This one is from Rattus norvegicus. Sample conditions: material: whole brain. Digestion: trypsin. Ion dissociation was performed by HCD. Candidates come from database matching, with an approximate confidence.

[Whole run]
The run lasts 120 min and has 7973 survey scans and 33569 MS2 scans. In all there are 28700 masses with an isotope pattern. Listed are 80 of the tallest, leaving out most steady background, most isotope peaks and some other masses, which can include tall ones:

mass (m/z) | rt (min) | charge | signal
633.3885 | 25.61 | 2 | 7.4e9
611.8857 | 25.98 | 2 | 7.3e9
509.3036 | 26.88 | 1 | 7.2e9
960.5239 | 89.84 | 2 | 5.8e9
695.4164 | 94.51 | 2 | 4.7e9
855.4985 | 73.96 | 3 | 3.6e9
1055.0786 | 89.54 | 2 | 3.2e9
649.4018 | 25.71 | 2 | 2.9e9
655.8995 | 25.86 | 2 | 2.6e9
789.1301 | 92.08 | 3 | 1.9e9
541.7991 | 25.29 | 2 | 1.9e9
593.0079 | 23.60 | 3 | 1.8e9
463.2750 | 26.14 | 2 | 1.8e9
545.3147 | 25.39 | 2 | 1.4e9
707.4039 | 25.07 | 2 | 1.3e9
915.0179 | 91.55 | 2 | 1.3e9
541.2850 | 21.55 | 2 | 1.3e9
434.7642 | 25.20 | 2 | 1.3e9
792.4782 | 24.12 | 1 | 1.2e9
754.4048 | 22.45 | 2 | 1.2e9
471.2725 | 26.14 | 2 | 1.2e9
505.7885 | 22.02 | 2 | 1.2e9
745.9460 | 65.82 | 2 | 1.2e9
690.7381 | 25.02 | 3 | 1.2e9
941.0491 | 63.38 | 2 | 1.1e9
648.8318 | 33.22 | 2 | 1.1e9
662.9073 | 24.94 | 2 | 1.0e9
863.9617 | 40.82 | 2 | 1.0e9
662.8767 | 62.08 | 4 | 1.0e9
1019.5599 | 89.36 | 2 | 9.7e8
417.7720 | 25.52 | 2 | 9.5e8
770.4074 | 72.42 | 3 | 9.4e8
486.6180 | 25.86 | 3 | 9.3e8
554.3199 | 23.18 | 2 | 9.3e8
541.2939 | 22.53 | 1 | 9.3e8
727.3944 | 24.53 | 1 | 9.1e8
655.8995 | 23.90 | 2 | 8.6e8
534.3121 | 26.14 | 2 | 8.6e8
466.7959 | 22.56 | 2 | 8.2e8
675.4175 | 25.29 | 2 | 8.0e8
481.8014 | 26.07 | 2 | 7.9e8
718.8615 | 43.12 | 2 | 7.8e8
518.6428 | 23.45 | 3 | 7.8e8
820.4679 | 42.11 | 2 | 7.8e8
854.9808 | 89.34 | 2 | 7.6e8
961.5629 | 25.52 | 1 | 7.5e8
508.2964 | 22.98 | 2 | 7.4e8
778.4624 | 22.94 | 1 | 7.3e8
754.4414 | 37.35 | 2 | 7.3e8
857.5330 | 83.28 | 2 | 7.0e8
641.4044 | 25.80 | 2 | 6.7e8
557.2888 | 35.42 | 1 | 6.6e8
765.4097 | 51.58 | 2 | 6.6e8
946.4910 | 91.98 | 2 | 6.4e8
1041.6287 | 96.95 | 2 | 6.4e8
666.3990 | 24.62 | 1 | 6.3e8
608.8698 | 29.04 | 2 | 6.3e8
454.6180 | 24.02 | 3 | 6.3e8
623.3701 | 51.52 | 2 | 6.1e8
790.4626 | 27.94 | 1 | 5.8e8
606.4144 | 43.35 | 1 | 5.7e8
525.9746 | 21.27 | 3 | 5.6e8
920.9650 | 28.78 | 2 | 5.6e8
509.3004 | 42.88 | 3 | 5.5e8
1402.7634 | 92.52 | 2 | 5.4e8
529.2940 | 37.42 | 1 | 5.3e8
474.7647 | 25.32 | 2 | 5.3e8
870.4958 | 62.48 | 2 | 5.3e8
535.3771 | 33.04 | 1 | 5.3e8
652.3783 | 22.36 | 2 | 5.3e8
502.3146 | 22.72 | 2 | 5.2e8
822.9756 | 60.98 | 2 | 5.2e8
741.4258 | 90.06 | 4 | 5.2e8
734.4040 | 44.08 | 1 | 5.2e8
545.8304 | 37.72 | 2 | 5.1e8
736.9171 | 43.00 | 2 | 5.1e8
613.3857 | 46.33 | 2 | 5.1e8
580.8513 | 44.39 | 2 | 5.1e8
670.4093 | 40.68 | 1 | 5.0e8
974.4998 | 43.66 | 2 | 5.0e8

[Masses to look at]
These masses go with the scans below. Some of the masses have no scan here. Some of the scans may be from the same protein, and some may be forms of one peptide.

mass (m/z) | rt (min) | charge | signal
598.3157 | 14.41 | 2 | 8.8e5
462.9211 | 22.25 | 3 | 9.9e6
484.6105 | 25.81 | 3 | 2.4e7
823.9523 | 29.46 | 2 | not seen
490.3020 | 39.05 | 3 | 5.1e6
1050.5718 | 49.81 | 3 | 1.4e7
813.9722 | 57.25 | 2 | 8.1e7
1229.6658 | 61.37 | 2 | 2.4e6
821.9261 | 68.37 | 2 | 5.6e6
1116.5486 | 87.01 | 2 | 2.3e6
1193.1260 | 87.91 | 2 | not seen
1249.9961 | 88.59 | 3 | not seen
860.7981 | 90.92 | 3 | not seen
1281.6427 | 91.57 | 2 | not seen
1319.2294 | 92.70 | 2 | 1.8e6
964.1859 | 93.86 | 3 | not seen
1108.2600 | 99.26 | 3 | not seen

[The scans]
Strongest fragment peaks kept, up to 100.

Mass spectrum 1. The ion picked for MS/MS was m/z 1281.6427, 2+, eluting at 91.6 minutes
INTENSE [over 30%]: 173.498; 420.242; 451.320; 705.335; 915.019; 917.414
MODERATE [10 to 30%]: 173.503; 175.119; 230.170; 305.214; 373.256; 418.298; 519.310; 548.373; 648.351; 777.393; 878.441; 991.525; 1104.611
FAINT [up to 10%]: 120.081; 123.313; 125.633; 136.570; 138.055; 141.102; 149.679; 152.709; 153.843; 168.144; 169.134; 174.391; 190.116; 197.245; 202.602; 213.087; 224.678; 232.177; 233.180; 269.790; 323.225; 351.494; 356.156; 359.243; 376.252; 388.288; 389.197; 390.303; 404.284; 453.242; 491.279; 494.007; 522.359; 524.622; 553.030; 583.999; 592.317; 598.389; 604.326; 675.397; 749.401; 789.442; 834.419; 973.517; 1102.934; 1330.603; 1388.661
Sequence: [TMTpro]-DVEETLLQVAQDPDC[Carbamidomethyl]GDVVR
Confidence in the match: high
Close rivals: none found
From: Phosphatidate cytidylyltransferase, mitochondrial (Tamm41, D3ZKT0)
Peak labels:
- 175.119: y1
- 305.214: whole tag
- 373.256: y3
- 420.242: b1
- 519.310: b2
- 648.351: b3
- 705.335: y6
- 749.401: a4
- 777.393: b4
- 878.441: b5
- 917.414: y8
- 973.517: b6-H2O
- 991.525: b6
- 1104.611: b7
- 1330.603: y12

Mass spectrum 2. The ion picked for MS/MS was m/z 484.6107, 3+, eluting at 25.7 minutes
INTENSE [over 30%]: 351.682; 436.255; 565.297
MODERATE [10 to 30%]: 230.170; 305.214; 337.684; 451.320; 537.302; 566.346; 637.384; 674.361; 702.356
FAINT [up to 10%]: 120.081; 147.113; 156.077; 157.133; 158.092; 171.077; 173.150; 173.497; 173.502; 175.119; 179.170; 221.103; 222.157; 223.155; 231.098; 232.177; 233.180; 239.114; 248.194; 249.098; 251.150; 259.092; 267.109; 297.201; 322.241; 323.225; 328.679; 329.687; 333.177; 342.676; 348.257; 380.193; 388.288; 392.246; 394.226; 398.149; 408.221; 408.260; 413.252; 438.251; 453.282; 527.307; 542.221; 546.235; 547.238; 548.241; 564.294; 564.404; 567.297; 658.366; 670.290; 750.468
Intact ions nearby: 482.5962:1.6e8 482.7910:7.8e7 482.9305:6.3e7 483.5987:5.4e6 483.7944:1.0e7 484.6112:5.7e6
Sequence: [TMTpro]-MEHIADK[TMTpro]
Confidence in the match: high
Close rivals: none found
From: ATP-sensitive inward rectifier potassium channel 10 (Kcnj10, P49655)
Peak labels:
- 223.155: internal HI-CO
- 239.114: internal EH-CO
- 249.098: internal EH-H2O
- 251.150: internal HI
- 267.109: internal EH
- 305.214: whole tag
- 342.676: b3-H2O^2
- 351.682: b3^2
- 380.193: internal EHI
- 408.221: b4^2
- 408.260: a1
- 436.255: b1
- 451.320: y1
- 537.302: a2
- 565.297: b2
- 566.346: y2
- 637.384: y3
- 674.361: a3
- 702.356: b3
- 750.468: y4

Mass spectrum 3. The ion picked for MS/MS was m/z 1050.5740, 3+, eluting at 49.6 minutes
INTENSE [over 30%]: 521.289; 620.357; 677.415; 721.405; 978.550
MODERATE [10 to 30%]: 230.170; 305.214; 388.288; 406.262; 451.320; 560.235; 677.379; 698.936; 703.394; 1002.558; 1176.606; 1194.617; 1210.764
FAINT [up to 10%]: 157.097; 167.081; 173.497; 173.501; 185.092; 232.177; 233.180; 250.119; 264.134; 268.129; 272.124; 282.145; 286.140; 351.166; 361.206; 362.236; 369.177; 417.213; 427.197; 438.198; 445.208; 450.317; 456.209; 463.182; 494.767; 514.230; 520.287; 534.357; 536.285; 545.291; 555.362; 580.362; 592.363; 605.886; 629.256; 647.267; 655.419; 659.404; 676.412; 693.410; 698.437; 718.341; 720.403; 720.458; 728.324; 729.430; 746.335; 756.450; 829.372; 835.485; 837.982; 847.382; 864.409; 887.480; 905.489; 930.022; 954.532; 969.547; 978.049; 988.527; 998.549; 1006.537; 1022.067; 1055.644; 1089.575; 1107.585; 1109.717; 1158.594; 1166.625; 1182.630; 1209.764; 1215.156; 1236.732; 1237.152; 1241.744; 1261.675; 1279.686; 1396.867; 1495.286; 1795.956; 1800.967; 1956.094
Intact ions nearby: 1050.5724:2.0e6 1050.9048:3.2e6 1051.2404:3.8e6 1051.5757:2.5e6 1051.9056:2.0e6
Sequence: [TMTpro]-TDVTPSTTSPPSYDSVTK[TMTpro]PEK[TMTpro]
Confidence in the match: high
Close rivals: none found
From: Sodium channel protein type 2 subunit alpha (Scn2a, P04775)
Peak labels:
- 157.097: internal PS-CO
- 167.081: internal PS-H2O
- 185.092: internal PS
- 264.134: internal SPP-H2O
- 268.129: internal TPS-H2O
- 282.145: internal SPP
- 286.140: internal TPS
- 305.214: whole tag
- 369.177: internal SPPS
- 406.262: b1
- 445.208: internal PPSY
- 451.320: y1
- 463.182: internal PSYD
- 521.289: b2
- 534.357: internal TK[TMTpro]
- 555.362: y4^2
- 560.235: internal PPSYD
- 580.362: y2
- 592.363: a3
- 605.886: y5^2
- 620.357: b3
- 647.267: internal PPSYDS
- 655.419: y6^2
- 659.404: y3-H2O
- 677.415: y3
- 693.410: a4
- 698.936: y7^2
- 703.394: b4-H2O
- 720.458: internal SVTK[TMTpro]
- 721.405: b4
- 756.450: y8^2
- 837.982: y9^2
- 887.480: b6-H2O
- 905.489: b6
- 930.022: y11^2
- 969.547: y12-H2O^2
- 978.550: y12^2
- 988.527: b7-H2O
- 1006.537: b7
- 1022.067: y13^2
- 1089.575: b8-H2O
- 1107.585: b8
- 1109.717: y4
- 1166.625: y16^2
- 1176.606: b9-H2O
- 1194.617: b9
- 1210.764: y5
- 1215.156: y17^2
- 1237.152: b18^2
- 1396.867: y7
- 1956.094: y12

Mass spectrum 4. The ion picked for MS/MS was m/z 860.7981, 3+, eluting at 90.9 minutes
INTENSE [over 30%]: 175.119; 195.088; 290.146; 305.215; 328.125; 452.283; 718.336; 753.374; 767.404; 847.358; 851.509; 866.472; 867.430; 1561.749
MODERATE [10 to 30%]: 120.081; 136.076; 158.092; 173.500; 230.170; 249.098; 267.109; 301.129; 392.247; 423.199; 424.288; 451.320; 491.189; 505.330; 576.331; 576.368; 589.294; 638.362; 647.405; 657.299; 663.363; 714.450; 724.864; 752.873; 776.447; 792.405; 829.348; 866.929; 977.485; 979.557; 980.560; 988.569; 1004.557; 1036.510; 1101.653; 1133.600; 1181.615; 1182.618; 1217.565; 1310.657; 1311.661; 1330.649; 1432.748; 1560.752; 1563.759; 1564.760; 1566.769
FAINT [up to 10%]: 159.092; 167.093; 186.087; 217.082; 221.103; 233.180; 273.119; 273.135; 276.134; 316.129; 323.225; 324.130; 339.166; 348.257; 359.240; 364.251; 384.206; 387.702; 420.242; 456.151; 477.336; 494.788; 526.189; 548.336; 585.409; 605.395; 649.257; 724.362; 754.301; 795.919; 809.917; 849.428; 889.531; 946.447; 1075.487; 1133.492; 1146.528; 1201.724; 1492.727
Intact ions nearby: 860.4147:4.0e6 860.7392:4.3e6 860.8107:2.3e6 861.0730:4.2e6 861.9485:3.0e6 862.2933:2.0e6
Sequence: [TMTpro]-DGVSEGQFQQVLHHELLAIR
Confidence in the match: high
Close rivals: none found
From: Protein argonaute-2 (Ago2, Q9QZ81)
Peak labels:
- 120.081: immonium F
- 158.092: y1-NH3
- 175.119: y1
- 305.215: whole tag
- 359.240: y3
- 392.247: a1
- 420.242: b1
- 494.788: y8^2
- 548.336: a3
- 576.331: b3
- 585.409: y5
- 663.363: b4
- 714.450: y6
- 792.405: b5
- 849.428: b6
- 851.509: y7
- 977.485: b7
- 988.569: y8
- 1101.653: y9
Likely co-fragmented peptide: [TMTpro]-SIAAELDELADDR/2 at m/z 861.45, with y2 290.146, b2 505.330, b3 576.368, y5 589.294, b4 647.405, y6 718.336, b5 776.447, b6 889.531, y8 946.447, b7 1004.557, y9 1075.487, b8 1133.600, y10 1146.528, y11 1217.565, y12 1330.649, b11 1432.748

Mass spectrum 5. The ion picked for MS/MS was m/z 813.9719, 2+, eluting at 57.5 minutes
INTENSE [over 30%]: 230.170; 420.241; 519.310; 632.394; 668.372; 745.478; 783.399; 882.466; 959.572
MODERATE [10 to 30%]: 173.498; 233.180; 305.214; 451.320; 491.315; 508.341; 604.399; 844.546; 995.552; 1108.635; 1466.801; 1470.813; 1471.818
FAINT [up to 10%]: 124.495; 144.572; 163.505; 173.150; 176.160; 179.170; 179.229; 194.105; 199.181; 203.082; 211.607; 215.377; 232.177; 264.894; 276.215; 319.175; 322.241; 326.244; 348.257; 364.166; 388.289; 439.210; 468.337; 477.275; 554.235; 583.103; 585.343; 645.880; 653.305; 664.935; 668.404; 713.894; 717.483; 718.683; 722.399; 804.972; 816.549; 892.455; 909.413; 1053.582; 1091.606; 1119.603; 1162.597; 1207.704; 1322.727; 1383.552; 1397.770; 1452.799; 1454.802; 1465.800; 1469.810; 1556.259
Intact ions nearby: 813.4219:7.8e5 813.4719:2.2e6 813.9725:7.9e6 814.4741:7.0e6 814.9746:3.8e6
Sequence: [TMTpro]-DVIIVDC[Carbamidomethyl]GK[TMTpro]
Confidence in the match: high
Close rivals: none found
From: Peptidyl-prolyl cis-trans isomerase B (Ppib, P24368)
Peak labels:
- 305.214: whole tag
- 326.244: internal VII
- 420.241: b1
- 451.320: y1
- 491.315: a2
- 508.341: y2
- 519.310: b2
- 604.399: a3
- 632.394: b3
- 668.372: y3
- 717.483: a4
- 745.478: b4
- 783.399: y4
- 804.972: p-H2O^2
- 816.549: a5
- 844.546: b5
- 882.466: y5
- 959.572: b6
- 995.552: y6
- 1091.606: y7-NH3
- 1108.635: y7
- 1119.603: b7
- 1207.704: y8

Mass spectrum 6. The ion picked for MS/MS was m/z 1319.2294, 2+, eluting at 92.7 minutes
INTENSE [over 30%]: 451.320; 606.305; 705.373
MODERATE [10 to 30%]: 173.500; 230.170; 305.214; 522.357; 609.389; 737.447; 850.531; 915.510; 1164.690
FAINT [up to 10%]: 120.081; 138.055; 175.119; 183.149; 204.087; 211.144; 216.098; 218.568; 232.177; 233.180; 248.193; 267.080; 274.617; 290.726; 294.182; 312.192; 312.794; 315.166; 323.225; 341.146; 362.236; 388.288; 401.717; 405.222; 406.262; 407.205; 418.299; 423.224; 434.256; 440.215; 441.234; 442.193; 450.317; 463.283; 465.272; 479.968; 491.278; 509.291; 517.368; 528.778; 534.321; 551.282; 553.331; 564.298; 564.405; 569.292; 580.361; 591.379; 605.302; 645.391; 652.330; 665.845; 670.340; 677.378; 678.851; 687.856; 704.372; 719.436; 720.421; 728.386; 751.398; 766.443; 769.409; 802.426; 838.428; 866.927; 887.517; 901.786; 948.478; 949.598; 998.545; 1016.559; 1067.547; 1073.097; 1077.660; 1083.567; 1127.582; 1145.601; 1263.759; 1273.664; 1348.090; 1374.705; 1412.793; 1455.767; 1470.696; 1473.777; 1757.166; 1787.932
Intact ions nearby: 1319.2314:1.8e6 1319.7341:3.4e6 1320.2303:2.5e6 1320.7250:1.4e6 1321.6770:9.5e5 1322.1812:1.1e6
Sequence: [TMTpro]-GEDVPLTEQTVSQVLQSAK[TMTpro]
Confidence in the match: high
Close rivals: none found
From: Coatomer subunit zeta (Copz1, A6KD05)
Peak labels:
- 183.149: internal PL-CO
- 211.144: internal PL
- 216.098: internal SQ
- 294.182: internal PLT-H2O
- 305.214: whole tag
- 312.192: internal PLT
- 315.166: internal VSQ
- 362.236: b1
- 441.234: internal PLTE
- 451.320: y1
- 463.283: a2
- 491.278: b2
- 522.357: y2
- 569.292: internal PLTEQ
- 591.379: y3-H2O
- 606.305: b3
- 609.389: y3
- 670.340: internal PLTEQT
- 677.378: a4
- 705.373: b4
- 719.436: y4-H2O
- 720.421: y4-NH3
- 737.447: y4
- 802.426: b5
- 850.531: y5
- 887.517: a6
- 915.510: b6
- 949.598: y6
- 998.545: b7-H2O
- 1016.559: b7
- 1077.660: y7
- 1127.582: b8-H2O
- 1145.601: b8
- 1164.690: y8
- 1263.759: y9
- 1273.664: b9
- 1374.705: b10
- 1455.767: b11-H2O
- 1473.777: b11
- 1787.932: b14

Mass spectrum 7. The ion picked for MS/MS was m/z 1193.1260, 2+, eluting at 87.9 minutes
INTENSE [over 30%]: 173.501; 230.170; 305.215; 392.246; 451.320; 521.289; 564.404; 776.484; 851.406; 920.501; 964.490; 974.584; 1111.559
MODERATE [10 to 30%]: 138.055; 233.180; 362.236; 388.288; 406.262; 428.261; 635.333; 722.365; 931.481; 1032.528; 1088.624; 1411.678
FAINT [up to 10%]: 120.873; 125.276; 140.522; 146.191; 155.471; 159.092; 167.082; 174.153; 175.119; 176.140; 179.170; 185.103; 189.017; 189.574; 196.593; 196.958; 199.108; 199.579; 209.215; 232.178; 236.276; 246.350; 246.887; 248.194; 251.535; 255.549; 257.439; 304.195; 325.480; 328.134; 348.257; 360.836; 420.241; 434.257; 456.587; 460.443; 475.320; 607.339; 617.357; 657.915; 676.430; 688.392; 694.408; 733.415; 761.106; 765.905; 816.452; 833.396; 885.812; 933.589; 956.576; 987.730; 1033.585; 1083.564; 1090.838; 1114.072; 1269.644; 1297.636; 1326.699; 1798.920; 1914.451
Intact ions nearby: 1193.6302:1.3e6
Sequence: [TMTpro]-TDNSEIFWNPTPDIK[TMTpro]
Confidence in the match: fairly high
Close rivals: none found
From: Oxysterol-binding protein (Osbpl8, A0A0G2JXN8)
Peak labels:
- 159.092: immonium W
- 199.108: internal PT
- 305.215: whole tag
- 406.262: b1
- 451.320: y1
- 521.289: b2
- 564.404: y2
- 607.339: a3
- 635.333: b3
- 722.365: b4
- 776.484: y4
- 833.396: b5-H2O
- 851.406: b5
- 956.576: y6-H2O
- 964.490: b6
- 974.584: y6
- 1083.564: a7
- 1088.624: y7
- 1111.559: b7
- 1269.644: a8
- 1297.636: b8
- 1411.678: b9

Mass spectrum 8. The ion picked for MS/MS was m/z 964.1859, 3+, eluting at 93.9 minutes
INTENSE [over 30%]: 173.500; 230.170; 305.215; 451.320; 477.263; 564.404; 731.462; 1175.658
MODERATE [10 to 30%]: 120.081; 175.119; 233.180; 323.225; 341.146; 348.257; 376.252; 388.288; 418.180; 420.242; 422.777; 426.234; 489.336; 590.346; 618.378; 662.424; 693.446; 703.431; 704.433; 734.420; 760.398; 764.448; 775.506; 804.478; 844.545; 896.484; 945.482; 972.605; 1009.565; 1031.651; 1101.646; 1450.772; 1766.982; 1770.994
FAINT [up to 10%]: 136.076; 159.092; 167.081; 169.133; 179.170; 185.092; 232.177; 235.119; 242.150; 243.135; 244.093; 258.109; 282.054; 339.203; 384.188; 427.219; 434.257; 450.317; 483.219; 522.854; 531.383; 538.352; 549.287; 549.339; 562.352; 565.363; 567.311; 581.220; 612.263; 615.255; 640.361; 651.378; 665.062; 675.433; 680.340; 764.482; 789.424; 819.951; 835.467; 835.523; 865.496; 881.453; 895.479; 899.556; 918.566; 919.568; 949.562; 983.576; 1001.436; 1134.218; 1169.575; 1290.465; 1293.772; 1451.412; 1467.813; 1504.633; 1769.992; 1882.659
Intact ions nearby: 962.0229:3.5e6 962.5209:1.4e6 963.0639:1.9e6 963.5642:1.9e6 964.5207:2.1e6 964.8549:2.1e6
Sequence: [TMTpro]-AIELLQEFSDQHPENAAEIK[TMTpro]
Confidence in the match: high
Close rivals: none found
From: Signal recognition particle subunit SRP72 (rCG_57035, A6JCW4)
Peak labels:
- 120.081: immonium F
- 305.215: whole tag
- 341.146: internal PEN
- 348.257: a1
- 376.252: b1
- 451.320: y1
- 483.219: internal PENAA
- 489.336: b2
- 564.404: y2
- 612.263: internal PENAAE
- 618.378: b3
- 675.433: y3-H2O
- 693.446: y3
- 731.462: b4
- 764.482: y4
- 835.523: y5
- 844.545: b5
- 949.562: y6
- 972.605: b6
- 1101.646: b7
- 1175.658: y8
- 1450.772: b10

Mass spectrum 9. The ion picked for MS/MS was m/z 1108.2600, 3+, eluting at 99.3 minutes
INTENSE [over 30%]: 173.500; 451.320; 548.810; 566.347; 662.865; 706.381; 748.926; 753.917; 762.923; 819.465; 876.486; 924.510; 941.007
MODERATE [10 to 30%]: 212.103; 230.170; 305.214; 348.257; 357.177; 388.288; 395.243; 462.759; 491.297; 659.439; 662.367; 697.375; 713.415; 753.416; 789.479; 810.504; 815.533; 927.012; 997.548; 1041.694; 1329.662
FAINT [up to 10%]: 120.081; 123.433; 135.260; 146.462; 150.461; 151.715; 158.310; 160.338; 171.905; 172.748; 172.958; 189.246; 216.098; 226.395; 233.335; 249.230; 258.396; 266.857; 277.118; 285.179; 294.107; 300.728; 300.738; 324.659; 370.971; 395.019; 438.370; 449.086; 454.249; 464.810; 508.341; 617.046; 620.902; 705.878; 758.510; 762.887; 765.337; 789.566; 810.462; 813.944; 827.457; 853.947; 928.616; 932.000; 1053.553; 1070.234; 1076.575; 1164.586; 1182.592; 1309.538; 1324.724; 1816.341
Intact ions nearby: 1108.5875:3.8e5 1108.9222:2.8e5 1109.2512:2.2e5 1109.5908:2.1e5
Sequence: [TMTpro]-K[TMTpro]EDDLDSLINEIFEEPNFDK[TMTpro]
Confidence in the match: high
Close rivals: none found
From: Cilia- and flagella-associated protein 418 (Cfap418, Q6AY71)
Peak labels:
- 120.081: immonium F
- 212.103: internal PN
- 277.118: internal FE
- 305.214: whole tag
- 357.177: internal INE
- 451.320: y1
- 454.249: y5-NH3^2
- 462.759: y5^2
- 491.297: b3^2
- 548.810: b4^2
- 566.347: y2
- 662.865: b6^2
- 697.375: b7-H2O^2
- 706.381: b7^2
- 713.415: y3
- 753.917: b8-H2O^2
- 762.923: b8^2
- 810.462: b9-H2O^2
- 819.465: b9^2
- 827.457: y4
- 876.486: b10^2
- 924.510: y5
- 932.000: b11-H2O^2
- 941.007: b11^2
- 997.548: b12^2
- 1053.553: y6
- 1164.586: y7-H2O
- 1182.592: y7
- 1324.724: b6
- 1329.662: y8

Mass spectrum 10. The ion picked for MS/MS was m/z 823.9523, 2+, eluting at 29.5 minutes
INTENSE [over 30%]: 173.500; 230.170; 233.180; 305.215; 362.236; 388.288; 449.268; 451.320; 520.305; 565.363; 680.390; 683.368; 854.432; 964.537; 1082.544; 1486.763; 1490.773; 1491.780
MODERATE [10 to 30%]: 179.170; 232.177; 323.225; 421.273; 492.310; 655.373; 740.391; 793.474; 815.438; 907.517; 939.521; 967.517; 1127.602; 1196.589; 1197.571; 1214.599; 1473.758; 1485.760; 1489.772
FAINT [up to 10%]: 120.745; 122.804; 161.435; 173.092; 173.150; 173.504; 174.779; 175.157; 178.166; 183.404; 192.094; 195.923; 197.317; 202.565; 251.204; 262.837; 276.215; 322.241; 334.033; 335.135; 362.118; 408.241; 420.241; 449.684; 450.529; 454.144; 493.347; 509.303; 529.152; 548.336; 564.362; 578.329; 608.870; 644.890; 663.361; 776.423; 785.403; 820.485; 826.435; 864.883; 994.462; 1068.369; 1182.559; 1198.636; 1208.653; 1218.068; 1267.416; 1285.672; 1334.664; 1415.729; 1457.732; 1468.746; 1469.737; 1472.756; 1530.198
Sequence: [TMTpro]-GSAYGNIDNK[TMTpro]
Confidence in the match: high
Close rivals: none found
From: 1-acyl-sn-glycerol-3-phosphate acyltransferase delta (Agpat4, Q924S1)
Peak labels:
- 305.215: whole tag
- 335.135: internal YGN
- 362.236: b1
- 421.273: a2
- 449.268: b2
- 451.320: y1
- 492.310: a3
- 520.305: b3
- 548.336: y2-NH3
- 565.363: y2
- 655.373: a4
- 663.361: y3-NH3
- 680.390: y3
- 683.368: b4
- 740.391: b5
- 793.474: y4
- 815.438: p-NH3^2
- 826.435: a6
- 854.432: b6
- 907.517: y5
- 939.521: a7
- 964.537: y6
- 967.517: b7
- 1082.544: b8
- 1127.602: y7
- 1196.589: b9
- 1198.636: y8
- 1285.672: y9

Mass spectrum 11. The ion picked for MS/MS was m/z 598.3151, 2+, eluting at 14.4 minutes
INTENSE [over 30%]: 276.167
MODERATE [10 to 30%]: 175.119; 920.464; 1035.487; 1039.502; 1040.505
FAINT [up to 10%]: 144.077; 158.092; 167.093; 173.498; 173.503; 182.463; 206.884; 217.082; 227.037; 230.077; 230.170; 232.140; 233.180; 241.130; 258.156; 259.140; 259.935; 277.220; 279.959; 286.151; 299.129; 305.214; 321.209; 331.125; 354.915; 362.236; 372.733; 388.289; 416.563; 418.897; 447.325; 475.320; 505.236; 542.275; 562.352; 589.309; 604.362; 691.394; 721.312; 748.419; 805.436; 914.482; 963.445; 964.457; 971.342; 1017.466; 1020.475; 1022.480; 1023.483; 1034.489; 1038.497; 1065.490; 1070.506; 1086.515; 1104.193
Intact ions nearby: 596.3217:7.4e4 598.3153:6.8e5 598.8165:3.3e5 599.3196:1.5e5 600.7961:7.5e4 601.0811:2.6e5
Sequence: [TMTpro]-GISEGGDTR
Confidence in the match: high
Close rivals: none found
From: Coiled-coil domain containing 149 (Ccdc149, A0A8I6ARX4)
Peak labels:
- 158.092: y1-NH3
- 175.119: y1
- 217.082: internal SE
- 230.077: internal GGD
- 258.156: y2-H2O
- 259.140: y2-NH3
- 276.167: y2
- 305.214: whole tag
- 331.125: internal SEGG
- 362.236: b1
- 447.325: a2
- 475.320: b2
- 505.236: y5
- 562.352: b3
- 589.309: p-H2O^2
- 691.394: b4
- 721.312: y7
- 748.419: b5
- 805.436: b6
- 920.464: b7

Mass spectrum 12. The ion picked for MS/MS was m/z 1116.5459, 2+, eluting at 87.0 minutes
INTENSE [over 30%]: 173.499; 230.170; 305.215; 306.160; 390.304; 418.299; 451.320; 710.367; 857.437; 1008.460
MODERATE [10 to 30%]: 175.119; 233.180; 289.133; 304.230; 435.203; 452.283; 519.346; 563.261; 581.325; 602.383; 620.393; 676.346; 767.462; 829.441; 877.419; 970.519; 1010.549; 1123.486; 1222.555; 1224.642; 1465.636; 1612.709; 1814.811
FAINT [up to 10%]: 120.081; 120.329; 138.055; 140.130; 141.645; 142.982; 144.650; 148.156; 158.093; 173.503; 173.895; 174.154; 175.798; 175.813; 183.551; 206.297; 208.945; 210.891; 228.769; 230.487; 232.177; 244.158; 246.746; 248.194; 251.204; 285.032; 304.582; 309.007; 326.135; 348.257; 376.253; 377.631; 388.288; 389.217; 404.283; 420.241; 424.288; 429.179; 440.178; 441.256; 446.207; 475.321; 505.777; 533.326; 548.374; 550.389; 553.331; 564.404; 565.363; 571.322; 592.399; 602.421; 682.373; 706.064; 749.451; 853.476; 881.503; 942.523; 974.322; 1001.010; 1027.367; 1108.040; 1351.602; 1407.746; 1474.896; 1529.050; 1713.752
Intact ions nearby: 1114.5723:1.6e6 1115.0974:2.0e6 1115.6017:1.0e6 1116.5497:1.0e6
Sequence: [TMTpro]-LTTFNEVDMSNIQEMR
Confidence in the match: high
Close rivals: none found
From: Dihydrolipoyllysine-residue succinyltransferase component of 2-oxoglutarate dehydrogenase complex, mitochondrial (Dlst, Q01205)
Peak labels:
- 120.081: immonium F
- 158.093: y1-NH3
- 175.119: y1
- 289.133: y2-NH3
- 305.215: whole tag
- 306.160: y2
- 390.304: a1
- 418.299: b1
- 435.203: y3
- 446.207: internal MSNI
- 519.346: b2
- 563.261: y4
- 592.399: a3
- 602.383: b3-H2O
- 620.393: b3
- 676.346: y5
- 749.451: b4-H2O
- 767.462: b4
- 877.419: y7
- 881.503: b5
- 1008.460: y8
- 1010.549: b6
- 1108.040: p-NH3^2
- 1123.486: y9
- 1222.555: y10
- 1224.642: b8
- 1351.602: y11
- 1465.636: y12
- 1612.709: y13
- 1713.752: y14
- 1814.811: y15

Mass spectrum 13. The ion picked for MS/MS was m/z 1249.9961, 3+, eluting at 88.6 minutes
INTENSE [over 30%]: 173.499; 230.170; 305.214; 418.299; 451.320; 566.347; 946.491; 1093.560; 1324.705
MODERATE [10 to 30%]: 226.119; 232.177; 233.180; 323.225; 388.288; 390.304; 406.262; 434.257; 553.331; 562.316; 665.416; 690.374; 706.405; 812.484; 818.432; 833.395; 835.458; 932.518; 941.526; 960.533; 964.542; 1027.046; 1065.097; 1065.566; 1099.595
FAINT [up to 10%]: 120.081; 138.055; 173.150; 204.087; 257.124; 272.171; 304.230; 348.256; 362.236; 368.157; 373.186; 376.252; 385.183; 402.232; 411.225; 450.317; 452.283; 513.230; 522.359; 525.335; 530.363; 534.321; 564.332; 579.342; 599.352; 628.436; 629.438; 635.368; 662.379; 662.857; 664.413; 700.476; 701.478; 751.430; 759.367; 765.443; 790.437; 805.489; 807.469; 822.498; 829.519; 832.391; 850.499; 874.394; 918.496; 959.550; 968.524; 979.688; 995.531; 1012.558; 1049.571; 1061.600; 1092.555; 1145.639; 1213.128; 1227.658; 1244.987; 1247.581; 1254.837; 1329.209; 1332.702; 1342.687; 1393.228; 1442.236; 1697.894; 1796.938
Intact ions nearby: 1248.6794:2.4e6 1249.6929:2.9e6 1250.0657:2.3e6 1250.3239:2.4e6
Sequence: [TMTpro]-QQQQQFPSLDDK[TMTpro]PQFPGASAEFVDK[TMTpro]
Confidence in the match: fairly high
Close rivals: none found
From: 2-oxoisovalerate dehydrogenase subunit alpha, mitochondrial (Bckdha, P11960)
Peak labels:
- 120.081: immonium F
- 226.119: internal PGA
- 305.214: whole tag
- 373.186: internal QFP
- 385.183: internal QQQ
- 451.320: y1
- 513.230: internal PGASAE
- 566.347: y2
- 662.857: y10^2
- 665.416: y3
- 805.489: internal K[TMTpro]PQF
- 812.484: y4
- 941.526: y5
- 960.533: internal PSLDDK[TMTpro]
- 995.531: y6-NH3
- 1012.558: y6
- 1065.097: y14^2
- 1099.595: y7
- 1227.658: y9
- 1324.705: y10
- 1393.228: y20-H2O^2

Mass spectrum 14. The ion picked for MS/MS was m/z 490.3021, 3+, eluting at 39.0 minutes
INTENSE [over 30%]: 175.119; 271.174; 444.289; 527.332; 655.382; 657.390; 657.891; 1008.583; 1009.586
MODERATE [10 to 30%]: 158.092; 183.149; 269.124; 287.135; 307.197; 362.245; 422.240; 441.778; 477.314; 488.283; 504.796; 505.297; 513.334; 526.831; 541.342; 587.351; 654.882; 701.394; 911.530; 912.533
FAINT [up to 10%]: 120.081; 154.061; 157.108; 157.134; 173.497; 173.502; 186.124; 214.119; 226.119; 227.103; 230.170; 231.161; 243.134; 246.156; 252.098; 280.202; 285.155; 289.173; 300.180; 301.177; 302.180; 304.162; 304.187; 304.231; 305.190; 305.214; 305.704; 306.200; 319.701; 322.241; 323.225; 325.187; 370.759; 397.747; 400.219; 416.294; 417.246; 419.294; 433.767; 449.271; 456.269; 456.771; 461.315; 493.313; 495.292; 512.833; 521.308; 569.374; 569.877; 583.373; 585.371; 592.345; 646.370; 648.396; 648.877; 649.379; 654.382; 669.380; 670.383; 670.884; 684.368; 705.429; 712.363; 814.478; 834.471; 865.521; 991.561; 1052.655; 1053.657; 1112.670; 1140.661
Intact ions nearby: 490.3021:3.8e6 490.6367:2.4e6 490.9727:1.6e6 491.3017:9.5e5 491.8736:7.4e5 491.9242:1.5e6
Sequence: [TMTpro]-RPPINVAIER
Confidence in the match: high
Close rivals: none found
From: RCG48258 (rCG_48258, A6I148)
Peak labels:
- 157.108: y1-H2O
- 158.092: y1-NH3
- 175.119: y1
- 231.161: b1^2
- 271.174: b2-NH3^2
- 285.155: internal NVA
- 287.135: y2-NH3
- 304.162: y2
- 305.214: whole tag
- 319.701: b3-NH3^2
- 325.187: internal PIN
- 400.219: y3-NH3
- 417.246: y3
- 422.240: internal PPIN
- 441.778: b5^2
- 456.269: y8^2
- 461.315: b1
- 488.283: y4
- 495.292: internal PINVA
- 504.796: y9^2
- 505.297: y9^2 isotope
- 521.308: internal PPINV
- 526.831: b7^2
- 527.332: b7^2 isotope
- 541.342: b2-NH3
- 583.373: b8^2
- 587.351: y5
- 592.345: internal PPINVA
- 684.368: y6-NH3
- 701.394: y6
- 814.478: y7
- 865.521: b5-NH3
- 911.530: y8
- 991.561: y9-NH3
- 1008.583: y9
- 1009.586: y9 isotope
- 1052.655: b7
- 1053.657: b7 isotope

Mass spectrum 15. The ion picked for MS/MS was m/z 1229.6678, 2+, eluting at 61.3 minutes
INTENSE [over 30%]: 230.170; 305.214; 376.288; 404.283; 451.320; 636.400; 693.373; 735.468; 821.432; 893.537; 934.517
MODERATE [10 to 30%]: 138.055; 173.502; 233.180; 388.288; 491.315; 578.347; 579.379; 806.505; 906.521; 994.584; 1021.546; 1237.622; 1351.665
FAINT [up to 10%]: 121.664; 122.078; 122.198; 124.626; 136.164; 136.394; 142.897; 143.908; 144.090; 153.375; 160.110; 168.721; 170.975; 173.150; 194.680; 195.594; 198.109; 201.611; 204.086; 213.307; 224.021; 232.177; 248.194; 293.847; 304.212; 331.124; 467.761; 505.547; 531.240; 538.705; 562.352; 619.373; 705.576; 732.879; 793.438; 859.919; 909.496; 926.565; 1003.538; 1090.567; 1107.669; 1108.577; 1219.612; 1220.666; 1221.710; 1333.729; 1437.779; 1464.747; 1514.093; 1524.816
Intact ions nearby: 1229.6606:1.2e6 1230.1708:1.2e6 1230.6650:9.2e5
Sequence: [TMTpro]-VSSDQLSSENLTSAVGQK[TMTpro]
Confidence in the match: high
Close rivals: none found
From: von Willebrand factor A domain-containing protein 8 (Vwa8, A0A0G2K3W1)
Peak labels:
- 305.214: whole tag
- 331.124: internal SDQ
- 376.288: a1
- 404.283: b1
- 451.320: y1
- 491.315: b2
- 562.352: y2-NH3
- 578.347: b3
- 579.379: y2
- 619.373: y3-NH3
- 636.400: y3
- 693.373: b4
- 735.468: y4
- 793.438: a5
- 806.505: y5
- 821.432: b5
- 893.537: y6
- 906.521: a6
- 934.517: b6
- 994.584: y7
- 1003.538: b7-H2O
- 1021.546: b7
- 1090.567: b8-H2O
- 1107.669: y8
- 1108.577: b8
- 1219.612: b9-H2O
- 1220.666: p-H2O^2
- 1221.710: y9
- 1237.622: b9
- 1333.729: y10-NH3
- 1351.665: b10
- 1437.779: y11
- 1464.747: b11
- 1524.816: y12

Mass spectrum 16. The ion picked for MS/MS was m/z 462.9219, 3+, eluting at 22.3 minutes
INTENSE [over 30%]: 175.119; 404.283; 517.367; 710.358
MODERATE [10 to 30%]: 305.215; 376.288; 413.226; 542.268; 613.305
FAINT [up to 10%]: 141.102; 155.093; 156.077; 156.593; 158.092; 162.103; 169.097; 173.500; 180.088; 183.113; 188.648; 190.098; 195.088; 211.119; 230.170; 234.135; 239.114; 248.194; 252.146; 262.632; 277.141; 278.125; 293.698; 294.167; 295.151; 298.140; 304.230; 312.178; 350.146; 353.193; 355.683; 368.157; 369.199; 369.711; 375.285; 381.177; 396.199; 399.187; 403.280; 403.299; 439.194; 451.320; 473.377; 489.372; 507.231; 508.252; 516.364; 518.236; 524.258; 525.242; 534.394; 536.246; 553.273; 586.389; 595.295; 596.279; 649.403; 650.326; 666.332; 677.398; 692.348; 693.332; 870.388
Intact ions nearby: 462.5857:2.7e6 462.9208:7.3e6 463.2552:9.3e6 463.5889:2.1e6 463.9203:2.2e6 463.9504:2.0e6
Sequence: [TMTpro]-VLC[Carbamidomethyl]PAETHR
Confidence in the match: high
Close rivals: none found
From: von Willebrand factor A domain-containing protein 8 (Vwa8, A0A0G2K3W1)
Peak labels:
- 141.102: internal PA-CO
- 156.593: y2^2
- 158.092: y1-NH3
- 169.097: internal PA
- 175.119: y1
- 211.119: internal TH-CO
- 239.114: internal TH
- 262.632: y4-H2O^2
- 294.167: y2-H2O
- 295.151: y2-NH3
- 298.140: internal PAE
- 305.215: whole tag
- 312.178: y2
- 350.146: internal ETH-H2O
- 355.683: y6^2
- 368.157: internal ETH
- 376.288: a1
- 396.199: y3-NH3
- 399.187: internal PAET
- 404.283: b1
- 413.226: y3
- 439.194: internal AETH
- 489.372: a2
- 517.367: b2
- 524.258: y4-H2O
- 525.242: y4-NH3
- 536.246: internal PAETH
- 542.268: y4
- 595.295: y5-H2O
- 596.279: y5-NH3
- 613.305: y5
- 649.403: a3
- 677.398: b3
- 692.348: y6-H2O
- 693.332: y6-NH3
- 710.358: y6
- 870.388: y7

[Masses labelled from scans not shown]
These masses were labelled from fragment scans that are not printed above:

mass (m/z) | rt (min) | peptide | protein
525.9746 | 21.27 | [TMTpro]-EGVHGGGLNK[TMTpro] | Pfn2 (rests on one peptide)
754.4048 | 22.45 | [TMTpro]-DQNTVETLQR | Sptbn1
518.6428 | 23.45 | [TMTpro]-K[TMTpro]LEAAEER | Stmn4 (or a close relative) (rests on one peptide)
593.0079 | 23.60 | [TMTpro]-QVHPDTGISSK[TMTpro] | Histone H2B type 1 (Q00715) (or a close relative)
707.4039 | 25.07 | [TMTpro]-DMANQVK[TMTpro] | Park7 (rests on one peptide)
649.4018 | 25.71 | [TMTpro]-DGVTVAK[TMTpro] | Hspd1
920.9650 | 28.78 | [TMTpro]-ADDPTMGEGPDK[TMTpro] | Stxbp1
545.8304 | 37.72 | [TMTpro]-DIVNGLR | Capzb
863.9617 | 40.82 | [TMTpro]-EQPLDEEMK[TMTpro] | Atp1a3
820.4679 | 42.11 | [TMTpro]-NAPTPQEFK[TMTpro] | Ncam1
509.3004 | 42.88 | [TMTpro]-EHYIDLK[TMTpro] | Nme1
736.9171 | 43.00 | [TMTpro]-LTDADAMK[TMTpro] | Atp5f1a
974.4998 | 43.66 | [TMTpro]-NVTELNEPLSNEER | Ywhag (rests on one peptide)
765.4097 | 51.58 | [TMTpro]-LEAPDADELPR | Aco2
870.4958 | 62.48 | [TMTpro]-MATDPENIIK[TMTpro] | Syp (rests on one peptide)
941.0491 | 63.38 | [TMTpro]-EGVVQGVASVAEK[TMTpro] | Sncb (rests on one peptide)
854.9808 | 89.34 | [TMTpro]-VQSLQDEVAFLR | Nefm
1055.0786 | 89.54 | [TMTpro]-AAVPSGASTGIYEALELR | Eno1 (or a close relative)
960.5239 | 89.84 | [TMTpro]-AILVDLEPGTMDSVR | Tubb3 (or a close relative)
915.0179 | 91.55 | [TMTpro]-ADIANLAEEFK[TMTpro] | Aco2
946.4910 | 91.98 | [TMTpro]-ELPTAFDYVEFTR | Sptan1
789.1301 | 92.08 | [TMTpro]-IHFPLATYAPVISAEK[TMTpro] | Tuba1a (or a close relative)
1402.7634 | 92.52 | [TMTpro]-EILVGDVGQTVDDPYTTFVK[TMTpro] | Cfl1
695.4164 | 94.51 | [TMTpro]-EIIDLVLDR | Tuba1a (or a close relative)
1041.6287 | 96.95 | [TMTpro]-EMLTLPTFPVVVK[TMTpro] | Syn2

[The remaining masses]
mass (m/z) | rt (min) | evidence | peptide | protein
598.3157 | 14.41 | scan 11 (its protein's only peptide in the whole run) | [TMTpro]-GISEGGDTR | Ccdc149 (rests on one peptide)
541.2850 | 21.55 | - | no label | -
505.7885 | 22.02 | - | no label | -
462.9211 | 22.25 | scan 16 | [TMTpro]-VLC[Carbamidomethyl]PAETHR | Vwa8
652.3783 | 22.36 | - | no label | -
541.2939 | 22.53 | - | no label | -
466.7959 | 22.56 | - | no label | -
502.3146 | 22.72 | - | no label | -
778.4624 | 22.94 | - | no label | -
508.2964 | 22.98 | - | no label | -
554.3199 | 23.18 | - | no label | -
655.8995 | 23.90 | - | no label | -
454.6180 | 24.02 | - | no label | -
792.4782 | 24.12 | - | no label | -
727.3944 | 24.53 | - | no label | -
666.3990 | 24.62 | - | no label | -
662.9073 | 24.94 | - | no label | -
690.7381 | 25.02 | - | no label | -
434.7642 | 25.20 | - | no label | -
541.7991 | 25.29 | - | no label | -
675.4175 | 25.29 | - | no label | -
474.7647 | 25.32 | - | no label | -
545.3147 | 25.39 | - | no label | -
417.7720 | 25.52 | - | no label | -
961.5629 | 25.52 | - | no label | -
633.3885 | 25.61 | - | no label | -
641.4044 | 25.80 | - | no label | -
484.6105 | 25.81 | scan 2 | [TMTpro]-MEHIADK[TMTpro] | Kcnj10
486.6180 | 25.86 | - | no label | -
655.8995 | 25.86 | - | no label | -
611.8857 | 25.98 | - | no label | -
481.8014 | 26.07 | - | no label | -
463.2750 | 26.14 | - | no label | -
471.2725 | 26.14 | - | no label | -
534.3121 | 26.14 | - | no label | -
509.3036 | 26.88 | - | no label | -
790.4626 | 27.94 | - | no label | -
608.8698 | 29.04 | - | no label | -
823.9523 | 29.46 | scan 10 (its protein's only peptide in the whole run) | [TMTpro]-GSAYGNIDNK[TMTpro] | Agpat4 (rests on one peptide)
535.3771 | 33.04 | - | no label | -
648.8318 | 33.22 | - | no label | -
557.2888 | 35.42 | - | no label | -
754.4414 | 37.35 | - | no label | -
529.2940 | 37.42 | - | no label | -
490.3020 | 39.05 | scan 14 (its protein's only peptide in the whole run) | [TMTpro]-RPPINVAIER | RCG48258 (A6I148) (rests on one peptide)
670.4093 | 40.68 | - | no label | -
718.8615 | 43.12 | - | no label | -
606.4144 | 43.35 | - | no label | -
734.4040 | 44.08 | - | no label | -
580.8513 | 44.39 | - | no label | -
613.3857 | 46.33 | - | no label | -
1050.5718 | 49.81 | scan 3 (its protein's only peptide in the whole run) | [TMTpro]-TDVTPSTTSPPSYDSVTK[TMTpro]PEK[TMTpro] | Scn2a (rests on one peptide)
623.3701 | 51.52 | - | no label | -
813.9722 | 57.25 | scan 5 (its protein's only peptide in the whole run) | [TMTpro]-DVIIVDC[Carbamidomethyl]GK[TMTpro] | Ppib (rests on one peptide)
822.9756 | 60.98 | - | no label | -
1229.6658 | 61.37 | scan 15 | [TMTpro]-VSSDQLSSENLTSAVGQK[TMTpro] | Vwa8
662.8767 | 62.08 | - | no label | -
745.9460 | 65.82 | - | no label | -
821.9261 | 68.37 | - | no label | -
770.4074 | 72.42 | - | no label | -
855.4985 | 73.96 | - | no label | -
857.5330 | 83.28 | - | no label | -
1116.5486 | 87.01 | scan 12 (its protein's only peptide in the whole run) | [TMTpro]-LTTFNEVDMSNIQEMR | Dlst (rests on one peptide)
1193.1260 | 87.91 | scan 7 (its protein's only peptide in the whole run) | [TMTpro]-TDNSEIFWNPTPDIK[TMTpro] | Osbpl8 (rests on one peptide)
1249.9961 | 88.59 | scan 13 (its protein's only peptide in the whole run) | [TMTpro]-QQQQQFPSLDDK[TMTpro]PQFPGASAEFVDK[TMTpro] | Bckdha (rests on one peptide)
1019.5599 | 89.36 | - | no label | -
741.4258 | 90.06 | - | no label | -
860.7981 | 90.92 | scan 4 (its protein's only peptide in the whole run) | [TMTpro]-DGVSEGQFQQVLHHELLAIR | Ago2 (rests on one peptide)
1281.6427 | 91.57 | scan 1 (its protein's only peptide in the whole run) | [TMTpro]-DVEETLLQVAQDPDC[Carbamidomethyl]GDVVR | Tamm41 (rests on one peptide)
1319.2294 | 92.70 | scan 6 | [TMTpro]-GEDVPLTEQTVSQVLQSAK[TMTpro] | Copz1
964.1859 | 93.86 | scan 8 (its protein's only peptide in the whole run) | [TMTpro]-AIELLQEFSDQHPENAAEIK[TMTpro] | Signal recognition particle subunit SRP72 (A6JCW4) (rests on one peptide)
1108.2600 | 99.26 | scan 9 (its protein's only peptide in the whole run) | [TMTpro]-K[TMTpro]EDDLDSLINEIFEEPNFDK[TMTpro] | Cfap418 (rests on one peptide)

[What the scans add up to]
- Scans 15 and 16: 2 peptides of von Willebrand factor A domain-containing protein 8 (Vwa8, A0A0G2K3W1). These scans cover residues 1062-1070 and 1334-1351 of its 1905 residues.